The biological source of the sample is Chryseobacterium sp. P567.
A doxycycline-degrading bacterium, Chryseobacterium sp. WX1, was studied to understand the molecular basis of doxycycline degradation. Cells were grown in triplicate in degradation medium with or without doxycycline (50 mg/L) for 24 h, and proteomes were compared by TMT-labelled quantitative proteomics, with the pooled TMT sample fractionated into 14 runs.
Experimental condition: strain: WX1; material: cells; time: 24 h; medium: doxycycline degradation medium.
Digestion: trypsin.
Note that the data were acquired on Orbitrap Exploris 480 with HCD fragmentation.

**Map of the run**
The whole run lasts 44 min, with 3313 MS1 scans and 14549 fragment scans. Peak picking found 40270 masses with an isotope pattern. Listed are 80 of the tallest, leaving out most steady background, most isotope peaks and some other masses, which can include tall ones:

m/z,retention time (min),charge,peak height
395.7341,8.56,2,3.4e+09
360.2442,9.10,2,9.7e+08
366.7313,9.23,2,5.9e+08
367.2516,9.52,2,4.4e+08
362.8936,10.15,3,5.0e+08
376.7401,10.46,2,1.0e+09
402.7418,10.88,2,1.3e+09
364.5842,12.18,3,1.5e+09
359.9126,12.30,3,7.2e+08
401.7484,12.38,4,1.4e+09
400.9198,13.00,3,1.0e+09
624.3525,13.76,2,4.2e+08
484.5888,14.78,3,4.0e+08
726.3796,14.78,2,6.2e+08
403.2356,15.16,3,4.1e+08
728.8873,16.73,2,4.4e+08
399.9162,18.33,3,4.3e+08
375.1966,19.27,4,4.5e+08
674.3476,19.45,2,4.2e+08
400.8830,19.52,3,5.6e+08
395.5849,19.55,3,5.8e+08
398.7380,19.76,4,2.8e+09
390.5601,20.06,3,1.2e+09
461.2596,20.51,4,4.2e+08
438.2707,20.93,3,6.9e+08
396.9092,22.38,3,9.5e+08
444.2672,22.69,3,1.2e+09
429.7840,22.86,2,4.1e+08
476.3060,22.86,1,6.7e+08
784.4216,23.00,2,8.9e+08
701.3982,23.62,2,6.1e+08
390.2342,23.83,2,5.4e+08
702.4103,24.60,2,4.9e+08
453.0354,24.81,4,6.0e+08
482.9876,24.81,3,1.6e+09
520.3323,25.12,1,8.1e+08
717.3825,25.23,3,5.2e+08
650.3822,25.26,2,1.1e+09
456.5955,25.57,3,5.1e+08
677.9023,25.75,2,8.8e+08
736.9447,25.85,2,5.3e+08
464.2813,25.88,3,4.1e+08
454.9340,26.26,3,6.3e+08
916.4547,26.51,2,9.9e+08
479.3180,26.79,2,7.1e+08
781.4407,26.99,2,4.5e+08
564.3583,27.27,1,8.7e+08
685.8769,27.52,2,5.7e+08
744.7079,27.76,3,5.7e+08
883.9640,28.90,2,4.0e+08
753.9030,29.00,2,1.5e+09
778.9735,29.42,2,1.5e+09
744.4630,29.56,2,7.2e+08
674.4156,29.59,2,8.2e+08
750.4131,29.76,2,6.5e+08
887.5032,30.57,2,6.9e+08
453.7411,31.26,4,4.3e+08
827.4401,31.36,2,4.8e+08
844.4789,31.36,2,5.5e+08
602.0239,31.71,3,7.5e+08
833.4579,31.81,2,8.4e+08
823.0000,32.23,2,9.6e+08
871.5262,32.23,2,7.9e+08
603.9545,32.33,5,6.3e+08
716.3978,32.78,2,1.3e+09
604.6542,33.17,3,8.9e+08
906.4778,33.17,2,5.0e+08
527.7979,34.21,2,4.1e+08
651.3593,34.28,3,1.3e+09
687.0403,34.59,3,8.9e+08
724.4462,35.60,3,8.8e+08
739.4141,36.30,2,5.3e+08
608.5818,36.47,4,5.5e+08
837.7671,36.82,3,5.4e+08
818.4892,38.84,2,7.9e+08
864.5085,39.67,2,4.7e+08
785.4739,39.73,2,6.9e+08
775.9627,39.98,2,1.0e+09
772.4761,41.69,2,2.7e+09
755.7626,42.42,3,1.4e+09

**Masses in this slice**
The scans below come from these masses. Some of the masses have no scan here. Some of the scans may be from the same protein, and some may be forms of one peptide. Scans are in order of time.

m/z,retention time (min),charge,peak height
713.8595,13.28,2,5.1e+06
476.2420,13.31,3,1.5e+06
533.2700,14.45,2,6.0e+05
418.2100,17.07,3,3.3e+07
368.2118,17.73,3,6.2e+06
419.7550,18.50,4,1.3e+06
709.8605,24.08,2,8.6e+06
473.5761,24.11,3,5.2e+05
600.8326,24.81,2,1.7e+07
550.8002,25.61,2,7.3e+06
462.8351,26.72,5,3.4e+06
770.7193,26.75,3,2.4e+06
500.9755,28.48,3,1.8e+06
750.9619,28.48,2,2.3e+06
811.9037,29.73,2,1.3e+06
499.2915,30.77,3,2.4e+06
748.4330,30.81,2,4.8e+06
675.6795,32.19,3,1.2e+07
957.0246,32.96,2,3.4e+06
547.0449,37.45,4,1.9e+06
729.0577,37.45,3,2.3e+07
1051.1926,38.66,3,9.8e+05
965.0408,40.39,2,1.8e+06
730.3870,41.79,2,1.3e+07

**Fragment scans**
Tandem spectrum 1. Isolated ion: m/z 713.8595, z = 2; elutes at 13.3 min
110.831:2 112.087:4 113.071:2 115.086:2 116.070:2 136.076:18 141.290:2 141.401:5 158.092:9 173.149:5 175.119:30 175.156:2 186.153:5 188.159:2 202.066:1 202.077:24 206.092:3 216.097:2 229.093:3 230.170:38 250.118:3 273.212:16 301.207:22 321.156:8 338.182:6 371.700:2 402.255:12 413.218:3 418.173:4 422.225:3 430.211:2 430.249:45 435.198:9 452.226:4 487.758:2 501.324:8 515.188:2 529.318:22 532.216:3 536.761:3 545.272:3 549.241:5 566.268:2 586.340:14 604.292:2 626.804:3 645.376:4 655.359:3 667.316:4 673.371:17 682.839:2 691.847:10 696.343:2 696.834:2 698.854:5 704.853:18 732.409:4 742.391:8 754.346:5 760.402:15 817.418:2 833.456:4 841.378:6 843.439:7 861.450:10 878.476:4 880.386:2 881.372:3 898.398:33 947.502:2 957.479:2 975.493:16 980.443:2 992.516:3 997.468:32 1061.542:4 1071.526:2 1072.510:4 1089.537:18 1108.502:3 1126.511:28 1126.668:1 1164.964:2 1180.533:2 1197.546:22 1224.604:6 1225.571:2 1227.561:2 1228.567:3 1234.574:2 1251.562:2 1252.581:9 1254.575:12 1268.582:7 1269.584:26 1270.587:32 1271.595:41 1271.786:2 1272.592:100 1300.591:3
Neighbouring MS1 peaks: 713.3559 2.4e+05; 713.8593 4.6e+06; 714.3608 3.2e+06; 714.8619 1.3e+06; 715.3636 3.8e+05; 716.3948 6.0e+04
Peaks accounted for:
| m/z | ion |
|---|---|
| 175.12 | y1 |
| 338.18 | y2 |
| 452.23 | y3 |
| 566.27 | y4 |
| 667.32 | y5 |
| 754.35 | y6 |
| 841.38 | y7 |
| 898.40 | y8 |
| 997.47 | y9 |
| 1126.51 | y10 |
| 301.21 | b1 |
| 430.25 | b2 |
| 529.32 | b3 |
| 586.34 | b4 |
| 673.37 | b5 |
| 760.40 | b6 |
| 861.45 | b7 |
| 975.49 | b8 |
| 1089.54 | b9 |
| 158.09 | y1-NH3 |
| 321.16 | y2-NH3 |
| 435.20 | y3-NH3 |
| 549.24 | y4-NH3 |
| 880.39 | y8-H2O |
| 881.37 | y8-NH3 |
| 980.44 | y9-NH3 |
| 1108.50 | y10-H2O |
| 655.36 | b5-H2O |
| 742.39 | b6-H2O |
| 843.44 | b7-H2O |
| 957.48 | b8-H2O |
| 1071.53 | b9-H2O |
| 1072.51 | b9-NH3 |
| 273.21 | a1 |
| 402.26 | a2 |
| 501.32 | a3 |
| 645.38 | a5 |
| 732.41 | a6 |
| 833.46 | a7 |
| 947.50 | a8 |
| 1061.54 | a9 |
| 704.85 | prec-H2O++ |
| 216.10 | internal TN |
| 229.09 | internal NN |
| 112.09 | immonium R-NH3 |
| 136.08 | immonium Y |
| 230.17 | whole tag |
Best candidate: [TMT6plex]-AEVGSSTNNYR - very high, 99%

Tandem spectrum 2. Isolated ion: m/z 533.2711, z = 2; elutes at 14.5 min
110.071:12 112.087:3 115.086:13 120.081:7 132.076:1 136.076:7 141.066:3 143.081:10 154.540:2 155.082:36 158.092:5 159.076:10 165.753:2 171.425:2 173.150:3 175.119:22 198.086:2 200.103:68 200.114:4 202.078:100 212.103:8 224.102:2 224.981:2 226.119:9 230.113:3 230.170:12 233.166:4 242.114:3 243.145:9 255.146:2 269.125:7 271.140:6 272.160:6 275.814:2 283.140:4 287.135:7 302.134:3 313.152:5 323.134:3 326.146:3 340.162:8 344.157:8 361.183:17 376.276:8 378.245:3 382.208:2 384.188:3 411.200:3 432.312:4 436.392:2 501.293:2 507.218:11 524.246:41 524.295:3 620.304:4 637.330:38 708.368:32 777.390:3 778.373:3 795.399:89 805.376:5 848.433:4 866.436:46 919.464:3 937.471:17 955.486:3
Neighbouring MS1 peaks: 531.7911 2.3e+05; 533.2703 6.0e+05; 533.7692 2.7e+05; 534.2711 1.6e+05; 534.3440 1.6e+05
Peaks accounted for:
| m/z | ion |
|---|---|
| 175.12 | y1 |
| 361.18 | y3 |
| 524.25 | y4 |
| 637.33 | y5 |
| 708.37 | y6 |
| 795.40 | y7 |
| 866.44 | y8 |
| 937.47 | y9 |
| 200.10 | b3 |
| 271.14 | b4 |
| 158.09 | y1-NH3 |
| 287.14 | y2-NH3 |
| 344.16 | y3-NH3 |
| 507.22 | y4-NH3 |
| 620.30 | y5-NH3 |
| 777.39 | y7-H2O |
| 778.37 | y7-NH3 |
| 848.43 | y8-H2O |
| 919.46 | y9-H2O |
| 340.16 | b5-H2O |
| 411.20 | b6-H2O |
| 243.15 | a4 |
| 115.09 | internal AA-CO |
| 141.07 | internal AS-H2O |
| 143.08 | internal AA |
| 159.08 | internal AS |
| 212.10 | internal AAS-H2O |
| 230.11 | internal AAS |
| 272.16 | internal SAL |
| 112.09 | immonium R-NH3 |
| 136.08 | immonium Y |
Best candidate: GAAASALYGER - very high, 99%

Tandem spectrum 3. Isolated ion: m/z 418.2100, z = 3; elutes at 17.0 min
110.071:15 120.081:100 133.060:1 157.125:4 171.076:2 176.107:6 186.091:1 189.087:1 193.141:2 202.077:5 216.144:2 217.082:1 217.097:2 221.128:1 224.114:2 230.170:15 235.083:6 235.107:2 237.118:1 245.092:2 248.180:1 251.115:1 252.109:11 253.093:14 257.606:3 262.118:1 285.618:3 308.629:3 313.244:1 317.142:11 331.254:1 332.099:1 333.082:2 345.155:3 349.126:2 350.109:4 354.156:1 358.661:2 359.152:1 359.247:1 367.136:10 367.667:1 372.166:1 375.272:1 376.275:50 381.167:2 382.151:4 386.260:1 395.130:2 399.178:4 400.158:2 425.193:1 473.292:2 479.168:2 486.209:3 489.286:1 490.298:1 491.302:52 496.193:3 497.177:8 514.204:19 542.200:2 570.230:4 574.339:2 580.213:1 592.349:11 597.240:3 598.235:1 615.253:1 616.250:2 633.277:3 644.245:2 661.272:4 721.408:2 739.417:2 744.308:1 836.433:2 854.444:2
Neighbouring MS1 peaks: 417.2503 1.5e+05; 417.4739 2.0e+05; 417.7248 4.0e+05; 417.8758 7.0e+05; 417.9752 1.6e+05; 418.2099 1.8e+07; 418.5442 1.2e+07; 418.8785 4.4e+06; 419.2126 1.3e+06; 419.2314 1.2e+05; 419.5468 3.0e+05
Peaks accounted for:
| m/z | ion |
|---|---|
| 376.28 | y1 |
| 491.30 | y2 |
| 592.35 | y3 |
| 739.42 | y4 |
| 854.44 | y5 |
| 262.12 | b2 |
| 399.18 | b3 |
| 514.20 | b4 |
| 257.61 | b4++ |
| 661.27 | b5 |
| 359.25 | y1-NH3 |
| 473.29 | y2-H2O |
| 574.34 | y3-H2O |
| 721.41 | y4-H2O |
| 836.43 | y5-H2O |
| 245.09 | b2-NH3 |
| 381.17 | b3-H2O |
| 382.15 | b3-NH3 |
| 496.19 | b4-H2O |
| 497.18 | b4-NH3 |
| 644.25 | b5-NH3 |
| 744.31 | b6-H2O |
| 486.21 | a4 |
| 633.28 | a5 |
| 189.09 | internal TD-CO |
| 217.08 | internal TD |
| 224.11 | internal NH-CO |
| 252.11 | internal NH |
| 253.09 | internal HD |
| 367.14 | internal NHD |
| 400.16 | internal HDF |
| 110.07 | immonium H |
| 120.08 | immonium F |
| 230.17 | whole tag |
Best candidate: FNHDFTDK[TMT6plex] - very high, 99%

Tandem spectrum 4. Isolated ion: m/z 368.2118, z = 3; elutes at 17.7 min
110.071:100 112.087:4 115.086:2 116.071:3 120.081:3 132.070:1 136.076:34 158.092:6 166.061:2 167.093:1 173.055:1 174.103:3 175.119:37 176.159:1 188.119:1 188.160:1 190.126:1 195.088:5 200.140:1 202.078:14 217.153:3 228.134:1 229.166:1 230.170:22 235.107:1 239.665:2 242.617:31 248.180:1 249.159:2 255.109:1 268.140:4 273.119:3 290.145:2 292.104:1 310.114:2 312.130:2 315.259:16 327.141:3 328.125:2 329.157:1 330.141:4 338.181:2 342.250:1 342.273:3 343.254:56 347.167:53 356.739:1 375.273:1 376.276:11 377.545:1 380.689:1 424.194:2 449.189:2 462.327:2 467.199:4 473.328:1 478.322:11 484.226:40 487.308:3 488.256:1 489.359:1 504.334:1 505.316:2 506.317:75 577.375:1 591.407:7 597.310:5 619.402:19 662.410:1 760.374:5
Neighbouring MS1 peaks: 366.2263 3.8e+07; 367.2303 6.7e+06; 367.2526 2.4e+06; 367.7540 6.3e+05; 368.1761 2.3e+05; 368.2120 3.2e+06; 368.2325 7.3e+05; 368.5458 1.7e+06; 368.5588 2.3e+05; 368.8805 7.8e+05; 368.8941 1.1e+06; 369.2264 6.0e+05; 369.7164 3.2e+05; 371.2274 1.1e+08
Peaks accounted for:
| m/z | ion |
|---|---|
| 175.12 | y1 |
| 290.15 | y2 |
| 347.17 | y3 |
| 484.23 | y4 |
| 242.62 | y4++ |
| 597.31 | y5 |
| 760.37 | y6 |
| 380.69 | y6++ |
| 343.25 | b1 |
| 506.32 | b2 |
| 619.40 | b3 |
| 158.09 | y1-NH3 |
| 273.12 | y2-NH3 |
| 329.16 | y3-H2O |
| 330.14 | y3-NH3 |
| 467.20 | y4-NH3 |
| 315.26 | a1 |
| 478.32 | a2 |
| 591.41 | a3 |
| 167.09 | internal HG-CO |
| 173.06 | internal GD |
| 195.09 | internal HG |
| 310.11 | internal HGD |
| 110.07 | immonium H |
| 112.09 | immonium R-NH3 |
| 136.08 | immonium Y |
| 230.17 | whole tag |
Best candidate: [TMT6plex]-IYIHGDR - very high, 99%

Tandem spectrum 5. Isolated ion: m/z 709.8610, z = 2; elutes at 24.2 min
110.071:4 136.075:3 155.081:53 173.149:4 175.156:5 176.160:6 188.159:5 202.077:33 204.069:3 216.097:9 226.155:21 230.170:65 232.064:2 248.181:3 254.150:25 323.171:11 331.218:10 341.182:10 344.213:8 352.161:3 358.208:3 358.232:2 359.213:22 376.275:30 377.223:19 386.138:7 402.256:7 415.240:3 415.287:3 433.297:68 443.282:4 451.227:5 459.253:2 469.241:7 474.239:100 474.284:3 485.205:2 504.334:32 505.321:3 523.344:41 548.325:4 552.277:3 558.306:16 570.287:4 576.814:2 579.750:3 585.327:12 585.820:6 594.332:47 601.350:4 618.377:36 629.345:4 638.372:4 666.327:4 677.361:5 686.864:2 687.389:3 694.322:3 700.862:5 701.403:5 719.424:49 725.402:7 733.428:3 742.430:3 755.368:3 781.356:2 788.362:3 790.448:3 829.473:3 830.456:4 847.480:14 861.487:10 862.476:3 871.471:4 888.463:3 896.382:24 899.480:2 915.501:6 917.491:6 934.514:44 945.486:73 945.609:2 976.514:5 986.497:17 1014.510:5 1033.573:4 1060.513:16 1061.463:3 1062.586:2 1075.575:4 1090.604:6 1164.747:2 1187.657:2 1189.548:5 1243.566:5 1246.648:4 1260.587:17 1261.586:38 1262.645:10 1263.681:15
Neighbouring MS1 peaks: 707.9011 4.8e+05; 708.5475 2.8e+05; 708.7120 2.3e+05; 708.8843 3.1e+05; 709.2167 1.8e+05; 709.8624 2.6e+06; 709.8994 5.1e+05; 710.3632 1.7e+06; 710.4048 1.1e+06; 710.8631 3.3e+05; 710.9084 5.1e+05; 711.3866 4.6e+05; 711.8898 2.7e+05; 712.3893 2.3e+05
Peaks accounted for:
| m/z | ion |
|---|---|
| 376.28 | y1 |
| 523.34 | y2 |
| 638.37 | y3 |
| 725.40 | y4 |
| 888.46 | y5 |
| 945.49 | y6 |
| 1060.51 | y7 |
| 359.21 | b1 |
| 474.24 | b2 |
| 694.32 | b4 |
| 781.36 | b5 |
| 896.38 | b6 |
| 331.22 | a1 |
| 666.33 | a4 |
| 700.86 | prec-H2O++ |
| 136.08 | immonium Y |
| 230.17 | whole tag |
Best candidate: [TMT6plex]-EN[Deamidated]GYSDFK[TMT6plex] - very high, 99%

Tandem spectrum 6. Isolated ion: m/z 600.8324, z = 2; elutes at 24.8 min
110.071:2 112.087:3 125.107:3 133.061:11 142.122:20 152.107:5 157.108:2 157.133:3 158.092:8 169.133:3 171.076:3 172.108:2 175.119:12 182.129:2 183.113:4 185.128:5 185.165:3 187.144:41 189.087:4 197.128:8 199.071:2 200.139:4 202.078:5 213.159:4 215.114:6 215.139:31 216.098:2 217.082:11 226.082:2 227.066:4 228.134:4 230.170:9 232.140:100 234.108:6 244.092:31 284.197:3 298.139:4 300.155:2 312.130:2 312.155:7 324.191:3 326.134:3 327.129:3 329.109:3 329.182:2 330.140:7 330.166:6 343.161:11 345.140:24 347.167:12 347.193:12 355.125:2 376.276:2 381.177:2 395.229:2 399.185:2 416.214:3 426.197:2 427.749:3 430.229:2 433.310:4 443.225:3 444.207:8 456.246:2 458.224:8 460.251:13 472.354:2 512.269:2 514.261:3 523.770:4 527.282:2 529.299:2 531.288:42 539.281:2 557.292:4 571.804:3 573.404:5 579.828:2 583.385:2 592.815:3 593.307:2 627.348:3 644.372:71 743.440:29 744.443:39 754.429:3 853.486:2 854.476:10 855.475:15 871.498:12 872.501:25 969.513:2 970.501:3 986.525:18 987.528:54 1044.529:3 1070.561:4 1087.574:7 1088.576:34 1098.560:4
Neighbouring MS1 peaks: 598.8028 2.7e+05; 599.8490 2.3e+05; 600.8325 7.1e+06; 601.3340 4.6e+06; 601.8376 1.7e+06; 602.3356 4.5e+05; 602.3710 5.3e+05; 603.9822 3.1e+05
Peaks accounted for:
| m/z | ion |
|---|---|
| 175.12 | y1 |
| 232.14 | y2 |
| 347.17 | y3 |
| 460.25 | y4 |
| 531.29 | y5 |
| 644.37 | y6 |
| 743.44 | y7 |
| 871.50 | y8 |
| 986.53 | y9 |
| 1087.57 | y10 |
| 215.14 | b2 |
| 330.17 | b3 |
| 458.22 | b4 |
| 557.29 | b5 |
| 157.11 | y1-H2O |
| 158.09 | y1-NH3 |
| 215.11 | y2-NH3 |
| 330.14 | y3-NH3 |
| 443.23 | y4-NH3 |
| 514.26 | y5-NH3 |
| 627.35 | y6-NH3 |
| 853.49 | y8-H2O |
| 854.48 | y8-NH3 |
| 197.13 | b2-H2O |
| 312.16 | b3-H2O |
| 539.28 | b5-H2O |
| 187.14 | a2 |
| 430.23 | a4 |
| 529.30 | a5 |
| 157.13 | internal LA-CO |
| 185.13 | internal LA |
| 185.17 | internal VL-CO |
| 189.09 | internal TD-CO |
| 199.07 | internal TD-H2O |
| 200.14 | internal QV-CO |
| 213.16 | internal VL |
| 216.10 | internal DQ-CO |
| 217.08 | internal TD |
| 228.13 | internal QV |
| 244.09 | internal DQ |
| 284.20 | internal VLA |
| 300.16 | internal ALD |
| 327.13 | internal TDQ-H2O |
| 343.16 | internal DQV |
| 345.14 | internal TDQ |
| 444.21 | internal TDQV |
| 456.25 | internal DQVL |
| 112.09 | immonium R-NH3 |
Best candidate: ITDQVLALDGR - very high, 99%

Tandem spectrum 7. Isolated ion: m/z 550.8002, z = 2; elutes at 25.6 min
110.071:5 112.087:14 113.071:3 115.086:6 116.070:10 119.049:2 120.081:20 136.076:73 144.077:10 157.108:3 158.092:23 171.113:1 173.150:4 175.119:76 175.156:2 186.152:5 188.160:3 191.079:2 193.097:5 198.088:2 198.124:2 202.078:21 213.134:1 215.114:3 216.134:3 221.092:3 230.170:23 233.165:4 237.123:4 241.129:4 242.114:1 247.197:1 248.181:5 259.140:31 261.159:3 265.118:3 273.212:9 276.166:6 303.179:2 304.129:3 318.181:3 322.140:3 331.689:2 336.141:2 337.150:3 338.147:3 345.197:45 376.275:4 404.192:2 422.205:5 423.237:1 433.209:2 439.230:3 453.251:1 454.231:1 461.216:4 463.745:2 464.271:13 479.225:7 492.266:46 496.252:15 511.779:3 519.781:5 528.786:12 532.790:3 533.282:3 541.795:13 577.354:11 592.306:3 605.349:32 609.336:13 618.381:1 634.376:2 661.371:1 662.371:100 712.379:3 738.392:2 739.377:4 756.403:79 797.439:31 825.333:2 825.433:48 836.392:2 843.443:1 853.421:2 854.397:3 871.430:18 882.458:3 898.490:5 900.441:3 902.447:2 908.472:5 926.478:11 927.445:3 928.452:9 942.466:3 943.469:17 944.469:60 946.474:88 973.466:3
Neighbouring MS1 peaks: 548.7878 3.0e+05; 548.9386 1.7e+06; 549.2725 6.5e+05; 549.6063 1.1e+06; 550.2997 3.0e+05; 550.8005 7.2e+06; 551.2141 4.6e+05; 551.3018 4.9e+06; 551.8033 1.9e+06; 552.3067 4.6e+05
Peaks accounted for:
| m/z | ion |
|---|---|
| 175.12 | y1 |
| 276.17 | y2 |
| 439.23 | y3 |
| 496.25 | y4 |
| 609.34 | y5 |
| 756.40 | y6 |
| 345.20 | b1 |
| 492.27 | b2 |
| 605.35 | b3 |
| 662.37 | b4 |
| 825.43 | b5 |
| 926.48 | b6 |
| 157.11 | y1-H2O |
| 158.09 | y1-NH3 |
| 259.14 | y2-NH3 |
| 422.21 | y3-NH3 |
| 479.23 | y4-NH3 |
| 592.31 | y5-NH3 |
| 738.39 | y6-H2O |
| 739.38 | y6-NH3 |
| 908.47 | b6-H2O |
| 464.27 | a2 |
| 577.35 | a3 |
| 634.38 | a4 |
| 797.44 | a5 |
| 898.49 | a6 |
| 541.80 | prec-H2O++ |
| 171.11 | internal IG |
| 193.10 | internal GY-CO |
| 221.09 | internal GY |
| 233.17 | internal FI-CO |
| 237.12 | internal YT-CO |
| 261.16 | internal FI |
| 265.12 | internal YT |
| 304.13 | internal GYT-H2O |
| 318.18 | internal FIG |
| 322.14 | internal GYT |
| 112.09 | immonium R-NH3 |
| 120.08 | immonium F |
| 136.08 | immonium Y |
| 230.17 | whole tag |
Best candidate: [TMT6plex]-DFIGYTR - very high, 99%

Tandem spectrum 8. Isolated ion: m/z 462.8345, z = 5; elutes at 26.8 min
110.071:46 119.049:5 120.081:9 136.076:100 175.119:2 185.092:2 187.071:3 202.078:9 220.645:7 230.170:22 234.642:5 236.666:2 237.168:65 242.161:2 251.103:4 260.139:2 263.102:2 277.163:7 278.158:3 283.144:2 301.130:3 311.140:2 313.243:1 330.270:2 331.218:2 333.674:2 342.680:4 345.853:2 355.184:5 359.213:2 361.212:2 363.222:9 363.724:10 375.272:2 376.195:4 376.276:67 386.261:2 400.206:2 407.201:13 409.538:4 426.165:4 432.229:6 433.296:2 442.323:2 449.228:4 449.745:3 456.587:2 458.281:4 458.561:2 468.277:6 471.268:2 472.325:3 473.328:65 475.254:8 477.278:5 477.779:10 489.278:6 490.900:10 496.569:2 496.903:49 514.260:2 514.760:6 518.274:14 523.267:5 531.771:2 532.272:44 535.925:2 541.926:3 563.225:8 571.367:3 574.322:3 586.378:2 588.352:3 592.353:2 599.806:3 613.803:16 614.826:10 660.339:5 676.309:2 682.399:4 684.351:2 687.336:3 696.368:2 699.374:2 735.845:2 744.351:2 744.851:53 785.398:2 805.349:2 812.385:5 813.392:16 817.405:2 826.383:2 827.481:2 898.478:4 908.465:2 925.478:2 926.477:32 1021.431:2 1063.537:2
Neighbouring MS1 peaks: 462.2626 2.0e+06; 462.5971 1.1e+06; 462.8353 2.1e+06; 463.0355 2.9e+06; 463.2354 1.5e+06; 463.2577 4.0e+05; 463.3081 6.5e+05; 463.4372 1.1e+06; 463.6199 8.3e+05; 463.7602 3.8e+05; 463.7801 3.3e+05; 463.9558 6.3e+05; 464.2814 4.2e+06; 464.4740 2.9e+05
Peaks accounted for:
| m/z | ion |
|---|---|
| 376.28 | y1 |
| 473.33 | y2 |
| 237.17 | y2++ |
| 588.35 | y3 |
| 331.22 | b1 |
| 468.28 | b2 |
| 234.64 | b2++ |
| 278.16 | b3++ |
| 684.35 | b4 |
| 342.68 | b4++ |
| 813.39 | b5 |
| 407.20 | b5++ |
| 926.48 | b6 |
| 1063.54 | b7 |
| 532.27 | b7++ |
| 355.18 | b7+++ |
| 613.80 | b8++ |
| 409.54 | b8+++ |
| 687.34 | b9++ |
| 458.56 | b9+++ |
| 744.85 | b10++ |
| 496.90 | b10+++ |
| 826.38 | b11++ |
| 333.67 | b4-H2O++ |
| 908.47 | b6-H2O |
| 523.27 | b7-H2O++ |
| 735.85 | b10-H2O++ |
| 785.40 | a5 |
| 898.48 | a6 |
| 187.07 | internal AD |
| 263.10 | internal FD |
| 283.14 | internal YF-CO |
| 301.13 | internal HY |
| 311.14 | internal YF |
| 426.17 | internal YFD |
| 563.23 | internal HYFD |
| 110.07 | immonium H |
| 120.08 | immonium F |
| 136.08 | immonium Y |
| 230.17 | whole tag |
Best candidate: [TMT6plex]-THSEEIHYFDYADPK[TMT6plex] - very high, 99%

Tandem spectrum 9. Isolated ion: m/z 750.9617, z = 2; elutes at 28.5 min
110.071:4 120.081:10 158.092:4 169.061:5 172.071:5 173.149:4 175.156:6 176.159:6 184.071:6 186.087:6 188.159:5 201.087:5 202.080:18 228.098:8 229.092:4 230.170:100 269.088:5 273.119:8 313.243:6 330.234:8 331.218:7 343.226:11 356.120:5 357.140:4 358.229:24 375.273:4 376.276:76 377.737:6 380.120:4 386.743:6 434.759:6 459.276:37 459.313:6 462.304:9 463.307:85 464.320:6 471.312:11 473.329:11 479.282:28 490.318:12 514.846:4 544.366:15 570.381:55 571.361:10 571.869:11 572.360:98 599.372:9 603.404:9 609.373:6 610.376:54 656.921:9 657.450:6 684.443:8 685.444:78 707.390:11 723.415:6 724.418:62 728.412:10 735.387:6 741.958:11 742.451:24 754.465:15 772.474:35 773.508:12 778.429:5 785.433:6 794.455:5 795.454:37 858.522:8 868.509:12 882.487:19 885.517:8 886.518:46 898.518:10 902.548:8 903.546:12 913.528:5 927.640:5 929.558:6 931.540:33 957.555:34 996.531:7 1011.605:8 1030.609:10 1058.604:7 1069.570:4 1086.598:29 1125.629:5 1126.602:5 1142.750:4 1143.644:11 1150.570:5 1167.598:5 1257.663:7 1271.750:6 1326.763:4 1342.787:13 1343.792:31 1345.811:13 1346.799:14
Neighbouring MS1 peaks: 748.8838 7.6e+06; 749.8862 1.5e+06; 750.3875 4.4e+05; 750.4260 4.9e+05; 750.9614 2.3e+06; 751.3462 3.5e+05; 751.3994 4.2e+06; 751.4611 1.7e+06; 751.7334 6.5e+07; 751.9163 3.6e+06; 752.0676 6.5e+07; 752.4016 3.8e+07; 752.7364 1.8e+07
Peaks accounted for:
| m/z | ion |
|---|---|
| 376.28 | y1 |
| 490.32 | y2 |
| 603.40 | y3 |
| 773.51 | y5 |
| 902.55 | y6 |
| 1030.61 | y7 |
| 358.23 | b1 |
| 471.31 | b2 |
| 599.37 | b3 |
| 728.41 | b4 |
| 785.43 | b5 |
| 898.52 | b6 |
| 1011.61 | b7 |
| 885.52 | y6-NH3 |
| 330.23 | a1 |
| 741.96 | prec-H2O++ |
| 742.45 | prec-NH3++ |
| 230.17 | whole tag |
Best candidate: [TMT6plex]-QIQEGLINK[TMT6plex] - very high, 99%

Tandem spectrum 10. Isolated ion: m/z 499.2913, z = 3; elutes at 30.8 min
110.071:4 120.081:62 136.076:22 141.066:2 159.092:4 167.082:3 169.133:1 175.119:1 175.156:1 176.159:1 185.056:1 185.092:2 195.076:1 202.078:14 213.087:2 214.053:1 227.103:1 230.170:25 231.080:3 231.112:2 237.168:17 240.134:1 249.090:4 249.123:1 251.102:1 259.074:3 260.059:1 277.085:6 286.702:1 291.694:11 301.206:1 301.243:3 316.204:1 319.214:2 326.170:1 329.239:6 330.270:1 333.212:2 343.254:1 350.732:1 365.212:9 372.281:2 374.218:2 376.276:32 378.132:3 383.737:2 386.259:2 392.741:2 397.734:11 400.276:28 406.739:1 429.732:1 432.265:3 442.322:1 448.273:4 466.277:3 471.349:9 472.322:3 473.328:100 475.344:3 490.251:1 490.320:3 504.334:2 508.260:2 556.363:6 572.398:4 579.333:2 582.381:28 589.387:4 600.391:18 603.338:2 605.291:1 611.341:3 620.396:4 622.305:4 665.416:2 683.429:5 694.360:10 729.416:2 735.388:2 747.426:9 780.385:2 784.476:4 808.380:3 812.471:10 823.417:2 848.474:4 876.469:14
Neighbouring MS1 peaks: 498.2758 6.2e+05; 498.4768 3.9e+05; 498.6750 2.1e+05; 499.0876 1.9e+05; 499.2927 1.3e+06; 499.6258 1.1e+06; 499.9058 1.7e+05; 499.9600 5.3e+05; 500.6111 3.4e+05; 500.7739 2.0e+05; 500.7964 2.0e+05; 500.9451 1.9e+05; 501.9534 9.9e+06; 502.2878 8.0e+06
Peaks accounted for:
| m/z | ion |
|---|---|
| 376.28 | y1 |
| 473.33 | y2 |
| 237.17 | y2++ |
| 620.40 | y3 |
| 329.24 | b1 |
| 400.28 | b2 |
| 600.39 | b4 |
| 747.43 | b5 |
| 876.47 | b6 |
| 582.38 | b4-H2O |
| 683.43 | b5-CH4SO |
| 729.42 | b5-H2O |
| 812.47 | b6-CH4SO |
| 301.24 | a1 |
| 372.28 | a2 |
| 471.35 | a3 |
| 572.40 | a4 |
| 848.47 | a6 |
| 231.08 | internal TM[Oxidation]-H2O |
| 249.09 | internal TM[Oxidation] |
| 259.07 | internal M[Oxidation]E-H2O |
| 277.09 | internal M[Oxidation]E |
| 378.13 | internal TM[Oxidation]E |
| 120.08 | immonium F |
| 230.17 | whole tag |
Best candidate: [TMT6plex]-VAVTM[Oxidation]EFPK[TMT6plex] - very high, 99%

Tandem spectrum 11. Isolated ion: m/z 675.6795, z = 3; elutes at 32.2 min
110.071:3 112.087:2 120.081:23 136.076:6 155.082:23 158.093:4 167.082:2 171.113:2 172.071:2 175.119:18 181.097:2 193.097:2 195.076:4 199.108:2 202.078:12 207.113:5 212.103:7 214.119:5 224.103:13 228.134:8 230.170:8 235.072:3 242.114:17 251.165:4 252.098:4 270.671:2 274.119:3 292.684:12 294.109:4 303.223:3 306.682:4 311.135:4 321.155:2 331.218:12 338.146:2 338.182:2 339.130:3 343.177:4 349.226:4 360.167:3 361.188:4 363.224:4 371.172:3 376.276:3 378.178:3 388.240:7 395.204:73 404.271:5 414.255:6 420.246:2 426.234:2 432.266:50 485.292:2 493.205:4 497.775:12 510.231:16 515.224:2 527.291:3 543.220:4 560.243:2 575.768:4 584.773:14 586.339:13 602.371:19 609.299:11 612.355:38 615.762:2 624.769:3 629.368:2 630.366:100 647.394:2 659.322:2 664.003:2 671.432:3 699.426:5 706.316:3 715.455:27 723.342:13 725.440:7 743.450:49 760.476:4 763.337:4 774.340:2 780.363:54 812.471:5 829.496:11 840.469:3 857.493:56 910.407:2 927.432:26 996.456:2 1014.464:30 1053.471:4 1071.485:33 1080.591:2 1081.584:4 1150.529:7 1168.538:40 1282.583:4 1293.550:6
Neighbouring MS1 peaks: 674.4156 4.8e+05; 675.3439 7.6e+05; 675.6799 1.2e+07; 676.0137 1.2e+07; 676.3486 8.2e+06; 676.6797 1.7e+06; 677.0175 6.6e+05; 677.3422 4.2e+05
Peaks accounted for:
| m/z | ion |
|---|---|
| 175.12 | y1 |
| 338.18 | y2 |
| 395.20 | y3 |
| 510.23 | y4 |
| 609.30 | y5 |
| 723.34 | y6 |
| 780.36 | y7 |
| 927.43 | y8 |
| 1014.46 | y9 |
| 1071.49 | y10 |
| 1168.54 | y11 |
| 584.77 | y11++ |
| 1282.58 | y12 |
| 331.22 | b1 |
| 432.27 | b2 |
| 630.37 | b4 |
| 743.45 | b5 |
| 857.49 | b6 |
| 158.09 | y1-NH3 |
| 321.16 | y2-NH3 |
| 378.18 | y3-NH3 |
| 493.21 | y4-NH3 |
| 706.32 | y6-NH3 |
| 763.34 | y7-NH3 |
| 910.41 | y8-NH3 |
| 996.46 | y9-H2O |
| 1053.47 | y10-H2O |
| 1150.53 | y11-H2O |
| 575.77 | y11-H2O++ |
| 414.26 | b2-H2O |
| 612.36 | b4-H2O |
| 725.44 | b5-H2O |
| 840.47 | b6-NH3 |
| 1080.59 | b9-H2O |
| 303.22 | a1 |
| 404.27 | a2 |
| 602.37 | a4 |
| 715.46 | a5 |
| 829.50 | a6 |
| 155.08 | internal PG |
| 171.11 | internal TP-CO |
| 172.07 | internal GN |
| 181.10 | internal TP-H2O |
| 199.11 | internal TP |
| 212.10 | internal NP |
| 214.12 | internal NV |
| 224.10 | internal PGS-H2O |
| 228.13 | internal IN |
| 242.11 | internal PGS |
| 426.23 | internal PTIN |
| 560.24 | internal PGSFGN |
| 112.09 | immonium R-NH3 |
| 120.08 | immonium F |
| 136.08 | immonium Y |
| 230.17 | whole tag |
Best candidate: [TMT6plex]-TTPTINPGSFGNVDGYR - very high, 99%

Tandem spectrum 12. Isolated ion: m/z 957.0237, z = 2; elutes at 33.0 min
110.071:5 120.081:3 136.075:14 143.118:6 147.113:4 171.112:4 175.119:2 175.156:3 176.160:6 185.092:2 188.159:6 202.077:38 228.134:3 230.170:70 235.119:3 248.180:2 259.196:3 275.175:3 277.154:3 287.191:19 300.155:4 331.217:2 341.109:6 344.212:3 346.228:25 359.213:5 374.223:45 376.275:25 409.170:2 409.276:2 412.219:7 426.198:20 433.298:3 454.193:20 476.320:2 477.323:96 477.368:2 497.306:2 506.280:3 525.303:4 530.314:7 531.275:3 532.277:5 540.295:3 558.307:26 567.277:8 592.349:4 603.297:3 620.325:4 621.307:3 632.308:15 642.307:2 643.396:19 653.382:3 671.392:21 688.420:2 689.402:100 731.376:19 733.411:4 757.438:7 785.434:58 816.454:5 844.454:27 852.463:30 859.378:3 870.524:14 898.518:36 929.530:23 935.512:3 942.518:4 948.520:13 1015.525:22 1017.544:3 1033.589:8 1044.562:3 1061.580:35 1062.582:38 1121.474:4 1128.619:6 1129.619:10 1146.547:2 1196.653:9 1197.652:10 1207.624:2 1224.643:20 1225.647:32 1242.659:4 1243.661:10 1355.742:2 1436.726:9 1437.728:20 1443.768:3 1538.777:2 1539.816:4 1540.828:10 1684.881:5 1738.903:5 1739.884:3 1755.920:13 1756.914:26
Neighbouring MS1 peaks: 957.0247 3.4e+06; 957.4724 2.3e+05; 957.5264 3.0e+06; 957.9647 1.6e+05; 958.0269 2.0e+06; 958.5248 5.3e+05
Peaks accounted for:
| m/z | ion |
|---|---|
| 376.28 | y1 |
| 477.32 | y2 |
| 592.35 | y3 |
| 689.40 | y4 |
| 852.46 | y5 |
| 1015.53 | y6 |
| 1128.62 | y7 |
| 1242.66 | y8 |
| 1355.74 | y9 |
| 1539.82 | y11 |
| 287.19 | b1 |
| 374.22 | b2 |
| 558.31 | b4 |
| 671.39 | b5 |
| 785.43 | b6 |
| 898.52 | b7 |
| 1061.58 | b8 |
| 1224.64 | b9 |
| 1436.73 | b11 |
| 540.30 | b4-H2O |
| 653.38 | b5-H2O |
| 1044.56 | b8-NH3 |
| 1207.62 | b9-NH3 |
| 259.20 | a1 |
| 346.23 | a2 |
| 530.31 | a4 |
| 643.40 | a5 |
| 757.44 | a6 |
| 870.52 | a7 |
| 1033.59 | a8 |
| 1196.65 | a9 |
| 185.09 | internal SP |
| 228.13 | internal LN |
| 277.15 | internal IY |
| 412.22 | internal PSLN |
| 525.30 | internal PSLNI |
| 136.08 | immonium Y |
| 230.17 | whole tag |
| 1062.58 | b8 M+1 |
| 1197.65 | a9 M+1 |
Best candidate: [TMT6plex]-GSPSLNIYYPDTK[TMT6plex] - very high, 99%

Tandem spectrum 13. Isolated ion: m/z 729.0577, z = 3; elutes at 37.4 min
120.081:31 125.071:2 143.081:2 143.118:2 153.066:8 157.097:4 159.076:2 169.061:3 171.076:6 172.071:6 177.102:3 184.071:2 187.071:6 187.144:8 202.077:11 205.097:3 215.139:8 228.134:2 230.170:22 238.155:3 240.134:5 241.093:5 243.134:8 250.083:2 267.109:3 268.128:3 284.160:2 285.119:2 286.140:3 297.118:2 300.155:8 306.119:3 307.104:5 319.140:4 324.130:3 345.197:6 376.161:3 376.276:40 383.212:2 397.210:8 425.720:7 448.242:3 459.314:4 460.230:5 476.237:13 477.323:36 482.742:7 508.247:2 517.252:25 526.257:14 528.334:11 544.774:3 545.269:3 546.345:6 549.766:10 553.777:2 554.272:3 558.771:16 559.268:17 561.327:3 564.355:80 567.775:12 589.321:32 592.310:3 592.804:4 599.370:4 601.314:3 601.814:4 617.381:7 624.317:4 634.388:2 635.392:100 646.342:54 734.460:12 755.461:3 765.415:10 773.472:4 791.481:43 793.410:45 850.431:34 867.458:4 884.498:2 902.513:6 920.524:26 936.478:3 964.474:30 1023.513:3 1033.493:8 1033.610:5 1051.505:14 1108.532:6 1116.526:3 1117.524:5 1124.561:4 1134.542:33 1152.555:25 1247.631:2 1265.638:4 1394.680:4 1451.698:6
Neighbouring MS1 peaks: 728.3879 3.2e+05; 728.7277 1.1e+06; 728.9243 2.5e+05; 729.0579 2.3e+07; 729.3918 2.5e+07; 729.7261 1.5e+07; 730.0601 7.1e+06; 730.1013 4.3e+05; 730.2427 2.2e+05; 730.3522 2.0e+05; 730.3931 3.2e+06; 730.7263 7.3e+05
Peaks accounted for:
| m/z | ion |
|---|---|
| 376.28 | y1 |
| 477.32 | y2 |
| 564.36 | y3 |
| 635.39 | y4 |
| 734.46 | y5 |
| 791.48 | y6 |
| 920.52 | y7 |
| 1033.61 | y8 |
| 345.20 | b1 |
| 476.24 | b2 |
| 589.32 | b3 |
| 646.34 | b4 |
| 793.41 | b5 |
| 850.43 | b6 |
| 964.47 | b7 |
| 1051.51 | b8 |
| 1152.56 | b9 |
| 1265.64 | b10 |
| 1394.68 | b11 |
| 1451.70 | b12 |
| 459.31 | y2-H2O |
| 546.35 | y3-H2O |
| 617.38 | y4-H2O |
| 773.47 | y6-H2O |
| 902.51 | y7-H2O |
| 1033.49 | b8-H2O |
| 1134.54 | b9-H2O |
| 1247.63 | b10-H2O |
| 448.24 | a2 |
| 561.33 | a3 |
| 765.42 | a5 |
| 936.48 | a7 |
| 1023.51 | a8 |
| 1124.56 | a9 |
| 157.10 | internal GV |
| 159.08 | internal AS |
| 169.06 | internal EG-H2O |
| 172.07 | internal GN |
| 177.10 | internal GF-CO |
| 187.07 | internal EG |
| 187.14 | internal TI-CO |
| 205.10 | internal GF |
| 215.14 | internal TI |
| 228.13 | internal GVA |
| 243.13 | internal IE |
| 268.13 | internal EGV-H2O |
| 286.14 | internal EGV |
| 300.16 | internal IEG |
| 319.14 | internal FGN |
| 376.16 | internal GFGN |
| 120.08 | immonium F |
| 230.17 | whole tag |
Best candidate: [TMT6plex]-DMLGFGNSTIEGVASTK[TMT6plex] - very high, 99%

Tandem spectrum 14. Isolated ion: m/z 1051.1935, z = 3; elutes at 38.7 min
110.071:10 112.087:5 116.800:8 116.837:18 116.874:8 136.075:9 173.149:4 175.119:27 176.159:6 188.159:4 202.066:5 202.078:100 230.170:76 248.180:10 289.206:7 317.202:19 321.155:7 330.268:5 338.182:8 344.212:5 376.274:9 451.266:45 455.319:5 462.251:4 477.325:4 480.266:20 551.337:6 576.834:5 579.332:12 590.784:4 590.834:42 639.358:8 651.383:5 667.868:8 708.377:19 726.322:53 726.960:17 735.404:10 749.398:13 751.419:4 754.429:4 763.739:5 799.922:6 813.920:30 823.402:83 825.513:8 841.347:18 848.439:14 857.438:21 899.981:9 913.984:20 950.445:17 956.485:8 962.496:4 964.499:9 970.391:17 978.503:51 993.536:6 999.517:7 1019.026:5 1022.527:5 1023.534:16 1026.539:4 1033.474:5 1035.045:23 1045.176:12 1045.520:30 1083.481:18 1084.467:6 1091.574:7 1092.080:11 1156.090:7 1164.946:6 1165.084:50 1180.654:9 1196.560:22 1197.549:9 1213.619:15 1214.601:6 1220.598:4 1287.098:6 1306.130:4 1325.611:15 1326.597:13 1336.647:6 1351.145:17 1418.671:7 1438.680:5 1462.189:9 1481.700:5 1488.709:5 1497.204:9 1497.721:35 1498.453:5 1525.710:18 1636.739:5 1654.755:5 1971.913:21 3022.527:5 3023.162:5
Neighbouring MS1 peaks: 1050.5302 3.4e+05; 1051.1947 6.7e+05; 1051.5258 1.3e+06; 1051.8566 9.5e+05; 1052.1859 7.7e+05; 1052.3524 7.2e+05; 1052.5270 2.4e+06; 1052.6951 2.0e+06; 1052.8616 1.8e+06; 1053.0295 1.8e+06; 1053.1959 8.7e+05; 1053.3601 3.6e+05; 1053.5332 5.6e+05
Peaks accounted for:
| m/z | ion |
|---|---|
| 175.12 | y1 |
| 338.18 | y2 |
| 451.27 | y3 |
| 726.32 | y5 |
| 841.35 | y6 |
| 970.39 | y7 |
| 1083.48 | y8 |
| 1196.56 | y9 |
| 1325.61 | y10 |
| 1438.68 | y11 |
| 1525.71 | y12 |
| 1654.76 | y13 |
| 1971.91 | y16 |
| 1165.08 | y17++ |
| 1287.10 | y19++ |
| 1336.65 | y20++ |
| 317.20 | b1 |
| 480.27 | b2 |
| 579.33 | b3 |
| 708.38 | b4 |
| 823.40 | b5 |
| 1180.65 | b6 |
| 590.83 | b6++ |
| 639.36 | b7++ |
| 667.87 | b8++ |
| 749.40 | b9++ |
| 813.92 | b10++ |
| 857.44 | b11++ |
| 913.98 | b12++ |
| 978.50 | b13++ |
| 1035.05 | b14++ |
| 1091.57 | b15++ |
| 1156.09 | b16++ |
| 1213.62 | b17++ |
| 1351.15 | b19++ |
| 321.16 | y2-NH3 |
| 1636.74 | y13-H2O |
| 462.25 | b2-H2O |
| 848.44 | b11-H2O++ |
| 1026.54 | b14-NH3++ |
| 289.21 | a1 |
| 551.34 | a3 |
| 1045.18 | prec-H2O+++ |
| 1045.52 | prec-NH3+++ |
| 455.32 | internal K[TMT6plex]P |
| 112.09 | immonium R-NH3 |
| 136.08 | immonium Y |
| 230.17 | whole tag |
| 1092.08 | b15++ M+1 |
Best candidate: [TMT6plex]-SYVEDK[TMT6plex]PGYESIELLEDC[Carbamidomethyl]DLYR - very high, 99%

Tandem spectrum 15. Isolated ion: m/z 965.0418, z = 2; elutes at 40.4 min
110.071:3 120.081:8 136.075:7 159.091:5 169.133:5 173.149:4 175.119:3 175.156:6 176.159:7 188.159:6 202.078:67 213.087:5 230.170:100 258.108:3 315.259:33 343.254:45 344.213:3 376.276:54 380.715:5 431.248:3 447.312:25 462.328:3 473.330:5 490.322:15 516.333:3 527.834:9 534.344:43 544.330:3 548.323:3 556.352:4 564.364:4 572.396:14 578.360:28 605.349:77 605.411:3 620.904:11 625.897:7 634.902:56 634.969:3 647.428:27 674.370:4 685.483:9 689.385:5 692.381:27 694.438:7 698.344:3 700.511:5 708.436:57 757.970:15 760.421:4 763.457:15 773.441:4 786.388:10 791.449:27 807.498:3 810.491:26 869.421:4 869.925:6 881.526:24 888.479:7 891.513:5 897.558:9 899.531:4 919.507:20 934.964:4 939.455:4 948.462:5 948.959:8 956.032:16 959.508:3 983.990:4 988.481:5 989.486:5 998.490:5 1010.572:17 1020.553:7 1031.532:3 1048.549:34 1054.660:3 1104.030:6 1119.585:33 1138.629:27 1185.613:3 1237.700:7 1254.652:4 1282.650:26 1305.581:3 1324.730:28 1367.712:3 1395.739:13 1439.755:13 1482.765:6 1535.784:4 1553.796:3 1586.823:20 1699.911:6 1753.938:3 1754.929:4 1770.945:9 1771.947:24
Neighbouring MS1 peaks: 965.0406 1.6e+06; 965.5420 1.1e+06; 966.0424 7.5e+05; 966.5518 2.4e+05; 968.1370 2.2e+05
Peaks accounted for:
| m/z | ion |
|---|---|
| 376.28 | y1 |
| 447.31 | y2 |
| 534.34 | y3 |
| 647.43 | y4 |
| 810.49 | y5 |
| 881.53 | y6 |
| 1010.57 | y7 |
| 1138.63 | y8 |
| 1237.70 | y9 |
| 1324.73 | y10 |
| 1439.76 | y11 |
| 1586.82 | y12 |
| 343.25 | b1 |
| 490.32 | b2 |
| 605.35 | b3 |
| 692.38 | b4 |
| 791.45 | b5 |
| 919.51 | b6 |
| 1048.55 | b7 |
| 1119.59 | b8 |
| 1282.65 | b9 |
| 1395.74 | b10 |
| 1482.77 | b11 |
| 1553.80 | b12 |
| 516.33 | y3-H2O |
| 674.37 | b4-H2O |
| 773.44 | b5-H2O |
| 1031.53 | b7-NH3 |
| 1535.78 | b12-H2O |
| 315.26 | a1 |
| 462.33 | a2 |
| 763.46 | a5 |
| 891.51 | a6 |
| 1020.55 | a7 |
| 1254.65 | a9 |
| 956.03 | prec-H2O++ |
| 258.11 | internal QE |
| 120.08 | immonium F |
| 136.08 | immonium Y |
| 230.17 | whole tag |
Best candidate: [TMT6plex]-IFDSVQEAYLSAK[TMT6plex] - very high, 99%

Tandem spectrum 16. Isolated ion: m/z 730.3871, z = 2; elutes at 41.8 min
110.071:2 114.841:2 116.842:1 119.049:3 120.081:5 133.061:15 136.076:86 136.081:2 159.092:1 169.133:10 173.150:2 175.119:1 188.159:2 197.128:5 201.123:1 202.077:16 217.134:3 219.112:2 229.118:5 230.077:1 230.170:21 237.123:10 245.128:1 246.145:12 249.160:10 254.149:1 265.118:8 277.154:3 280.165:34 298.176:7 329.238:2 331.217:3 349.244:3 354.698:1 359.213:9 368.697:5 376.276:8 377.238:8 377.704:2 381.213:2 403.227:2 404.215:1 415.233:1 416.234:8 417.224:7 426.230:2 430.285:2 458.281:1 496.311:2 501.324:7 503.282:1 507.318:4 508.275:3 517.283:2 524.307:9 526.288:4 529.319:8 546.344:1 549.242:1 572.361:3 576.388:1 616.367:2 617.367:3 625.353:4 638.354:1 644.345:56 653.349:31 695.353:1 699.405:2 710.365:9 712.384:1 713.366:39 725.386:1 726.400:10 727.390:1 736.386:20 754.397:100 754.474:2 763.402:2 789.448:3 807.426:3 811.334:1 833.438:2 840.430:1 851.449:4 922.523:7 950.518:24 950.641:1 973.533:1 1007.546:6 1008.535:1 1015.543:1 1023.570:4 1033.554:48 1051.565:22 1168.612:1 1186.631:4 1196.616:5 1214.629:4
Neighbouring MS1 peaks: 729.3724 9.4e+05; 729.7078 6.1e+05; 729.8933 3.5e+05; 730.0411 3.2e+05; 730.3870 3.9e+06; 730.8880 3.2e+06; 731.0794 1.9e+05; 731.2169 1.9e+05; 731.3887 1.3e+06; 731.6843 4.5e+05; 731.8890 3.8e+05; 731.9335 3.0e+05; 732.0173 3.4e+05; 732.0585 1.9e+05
Peaks accounted for:
| m/z | ion |
|---|---|
| 133.06 | y1 |
| 246.15 | y2 |
| 807.43 | y7 |
| 377.24 | b1 |
| 524.31 | b2 |
| 653.35 | b3 |
| 754.40 | b4 |
| 851.45 | b5 |
| 950.52 | b6 |
| 1051.57 | b7 |
| 1214.63 | b8 |
| 229.12 | y2-NH3 |
| 736.39 | b4-H2O |
| 833.44 | b5-H2O |
| 1033.55 | b7-H2O |
| 1196.62 | b8-H2O |
| 349.24 | a1 |
| 496.31 | a2 |
| 625.35 | a3 |
| 726.40 | a4 |
| 922.52 | a6 |
| 1023.57 | a7 |
| 1186.63 | a8 |
| 169.13 | internal PV-CO |
| 197.13 | internal PV |
| 201.12 | internal VT |
| 237.12 | internal TY-CO |
| 249.16 | internal YI-CO |
| 265.12 | internal TY |
| 277.15 | internal YI |
| 280.17 | internal TPV-H2O |
| 298.18 | internal TPV |
| 120.08 | immonium F |
| 136.08 | immonium Y |
| 230.17 | whole tag |
Best candidate: [TMT6plex]-FFETPVTYIN - very high, 99%

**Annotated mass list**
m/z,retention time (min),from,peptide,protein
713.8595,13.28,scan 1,[TMT6plex]-AEVGSSTNNYR,SusC/RagA family TonB-linked outer membrane protein (A0A0N0IX52)
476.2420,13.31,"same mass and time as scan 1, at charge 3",[TMT6plex]-AEVGSSTNNYR,SusC/RagA family TonB-linked outer membrane protein (A0A0N0IX52)
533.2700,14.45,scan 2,GAAASALYGER,SusC/RagA family TonB-linked outer membrane protein (A0A0N0IX52)
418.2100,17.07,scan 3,FNHDFTDK[TMT6plex],SusC/RagA family TonB-linked outer membrane protein (A0A0N0IX52)
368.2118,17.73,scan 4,[TMT6plex]-IYIHGDR,Nucleoid-associated protein (A0A411DJK3)
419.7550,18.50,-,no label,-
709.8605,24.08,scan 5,[TMT6plex]-EN[Deamidated]GYSDFK[TMT6plex],Class A beta-lactamase-related serine hydrolase (A0A411DHR3)
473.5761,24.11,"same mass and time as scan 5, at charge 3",[TMT6plex]-EN[Deamidated]GYSDFK[TMT6plex],Class A beta-lactamase-related serine hydrolase (A0A411DHR3)
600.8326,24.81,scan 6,ITDQVLALDGR,Peptidase M61 (A0A411DQB2)
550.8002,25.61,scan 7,[TMT6plex]-DFIGYTR,Peptidase M61 (A0A411DQB2)
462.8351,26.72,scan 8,[TMT6plex]-THSEEIHYFDYADPK[TMT6plex],Peptidase M61 (A0A411DQB2)
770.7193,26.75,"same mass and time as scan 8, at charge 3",[TMT6plex]-THSEEIHYFDYADPK[TMT6plex],Peptidase M61 (A0A411DQB2)
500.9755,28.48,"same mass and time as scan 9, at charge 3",[TMT6plex]-QIQEGLINK[TMT6plex],a variant or close relative of Peptidase M61 (A0A411DQB2)
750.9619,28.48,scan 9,[TMT6plex]-QIQEGLINK[TMT6plex],a variant or close relative of Peptidase M61 (A0A411DQB2)
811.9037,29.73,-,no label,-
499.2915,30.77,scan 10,[TMT6plex]-VAVTM[Oxidation]EFPK[TMT6plex],Peptidase M61 (A0A411DQB2)
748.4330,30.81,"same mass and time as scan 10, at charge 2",[TMT6plex]-VAVTM[Oxidation]EFPK[TMT6plex],Peptidase M61 (A0A411DQB2)
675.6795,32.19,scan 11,[TMT6plex]-TTPTINPGSFGNVDGYR,SusC/RagA family TonB-linked outer membrane protein (A0A0N0IX52)
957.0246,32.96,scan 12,[TMT6plex]-GSPSLNIYYPDTK[TMT6plex],Class A beta-lactamase-related serine hydrolase (A0A411DHR3)
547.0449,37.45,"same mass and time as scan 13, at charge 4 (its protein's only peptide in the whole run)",[TMT6plex]-DMLGFGNSTIEGVASTK[TMT6plex],Carboxypeptidase regulatory-like domain-containing protein (A0A411DU73) (rests on one peptide)
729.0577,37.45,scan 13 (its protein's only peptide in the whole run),[TMT6plex]-DMLGFGNSTIEGVASTK[TMT6plex],Carboxypeptidase regulatory-like domain-containing protein (A0A411DU73) (rests on one peptide)
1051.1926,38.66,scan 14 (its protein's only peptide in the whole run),[TMT6plex]-SYVEDK[TMT6plex]PGYESIELLEDC[Carbamidomethyl]DLYR,a variant or close relative of Crp/Fnr family transcriptional regulator (A0A411DT95) (rests on one peptide)
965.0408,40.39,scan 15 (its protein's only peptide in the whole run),[TMT6plex]-IFDSVQEAYLSAK[TMT6plex],Dihydrofolate synthase/folylpolyglutamate synthase (A0AAD1DXY8) (rests on one peptide)
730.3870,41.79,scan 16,[TMT6plex]-FFETPVTYIN,SusC/RagA family TonB-linked outer membrane protein (A0A0N0IX52)

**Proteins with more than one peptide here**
- Scans 1, 2, 3, 11 and 16: 5 peptides of SusC/RagA family TonB-linked outer membrane protein (AOB46_06790, A0A0N0IX52, Chryseobacterium indologenes). These scans cover residues 151-161, 275-284, 324-331, 616-626 and 875-891 of its 982 residues.
- Scans 5 and 12: 2 peptides of Class A beta-lactamase-related serine hydrolase (EU348_01595, A0A411DHR3, Chryseobacterium indologenes). These scans cover residues 76-83 and 314-326 of its 370 residues.
- Scans 6, 7, 8, 9 and 10: 5 peptides of Peptidase M61 (EU348_15740, A0A411DQB2, Chryseobacterium indologenes) or of its close relatives.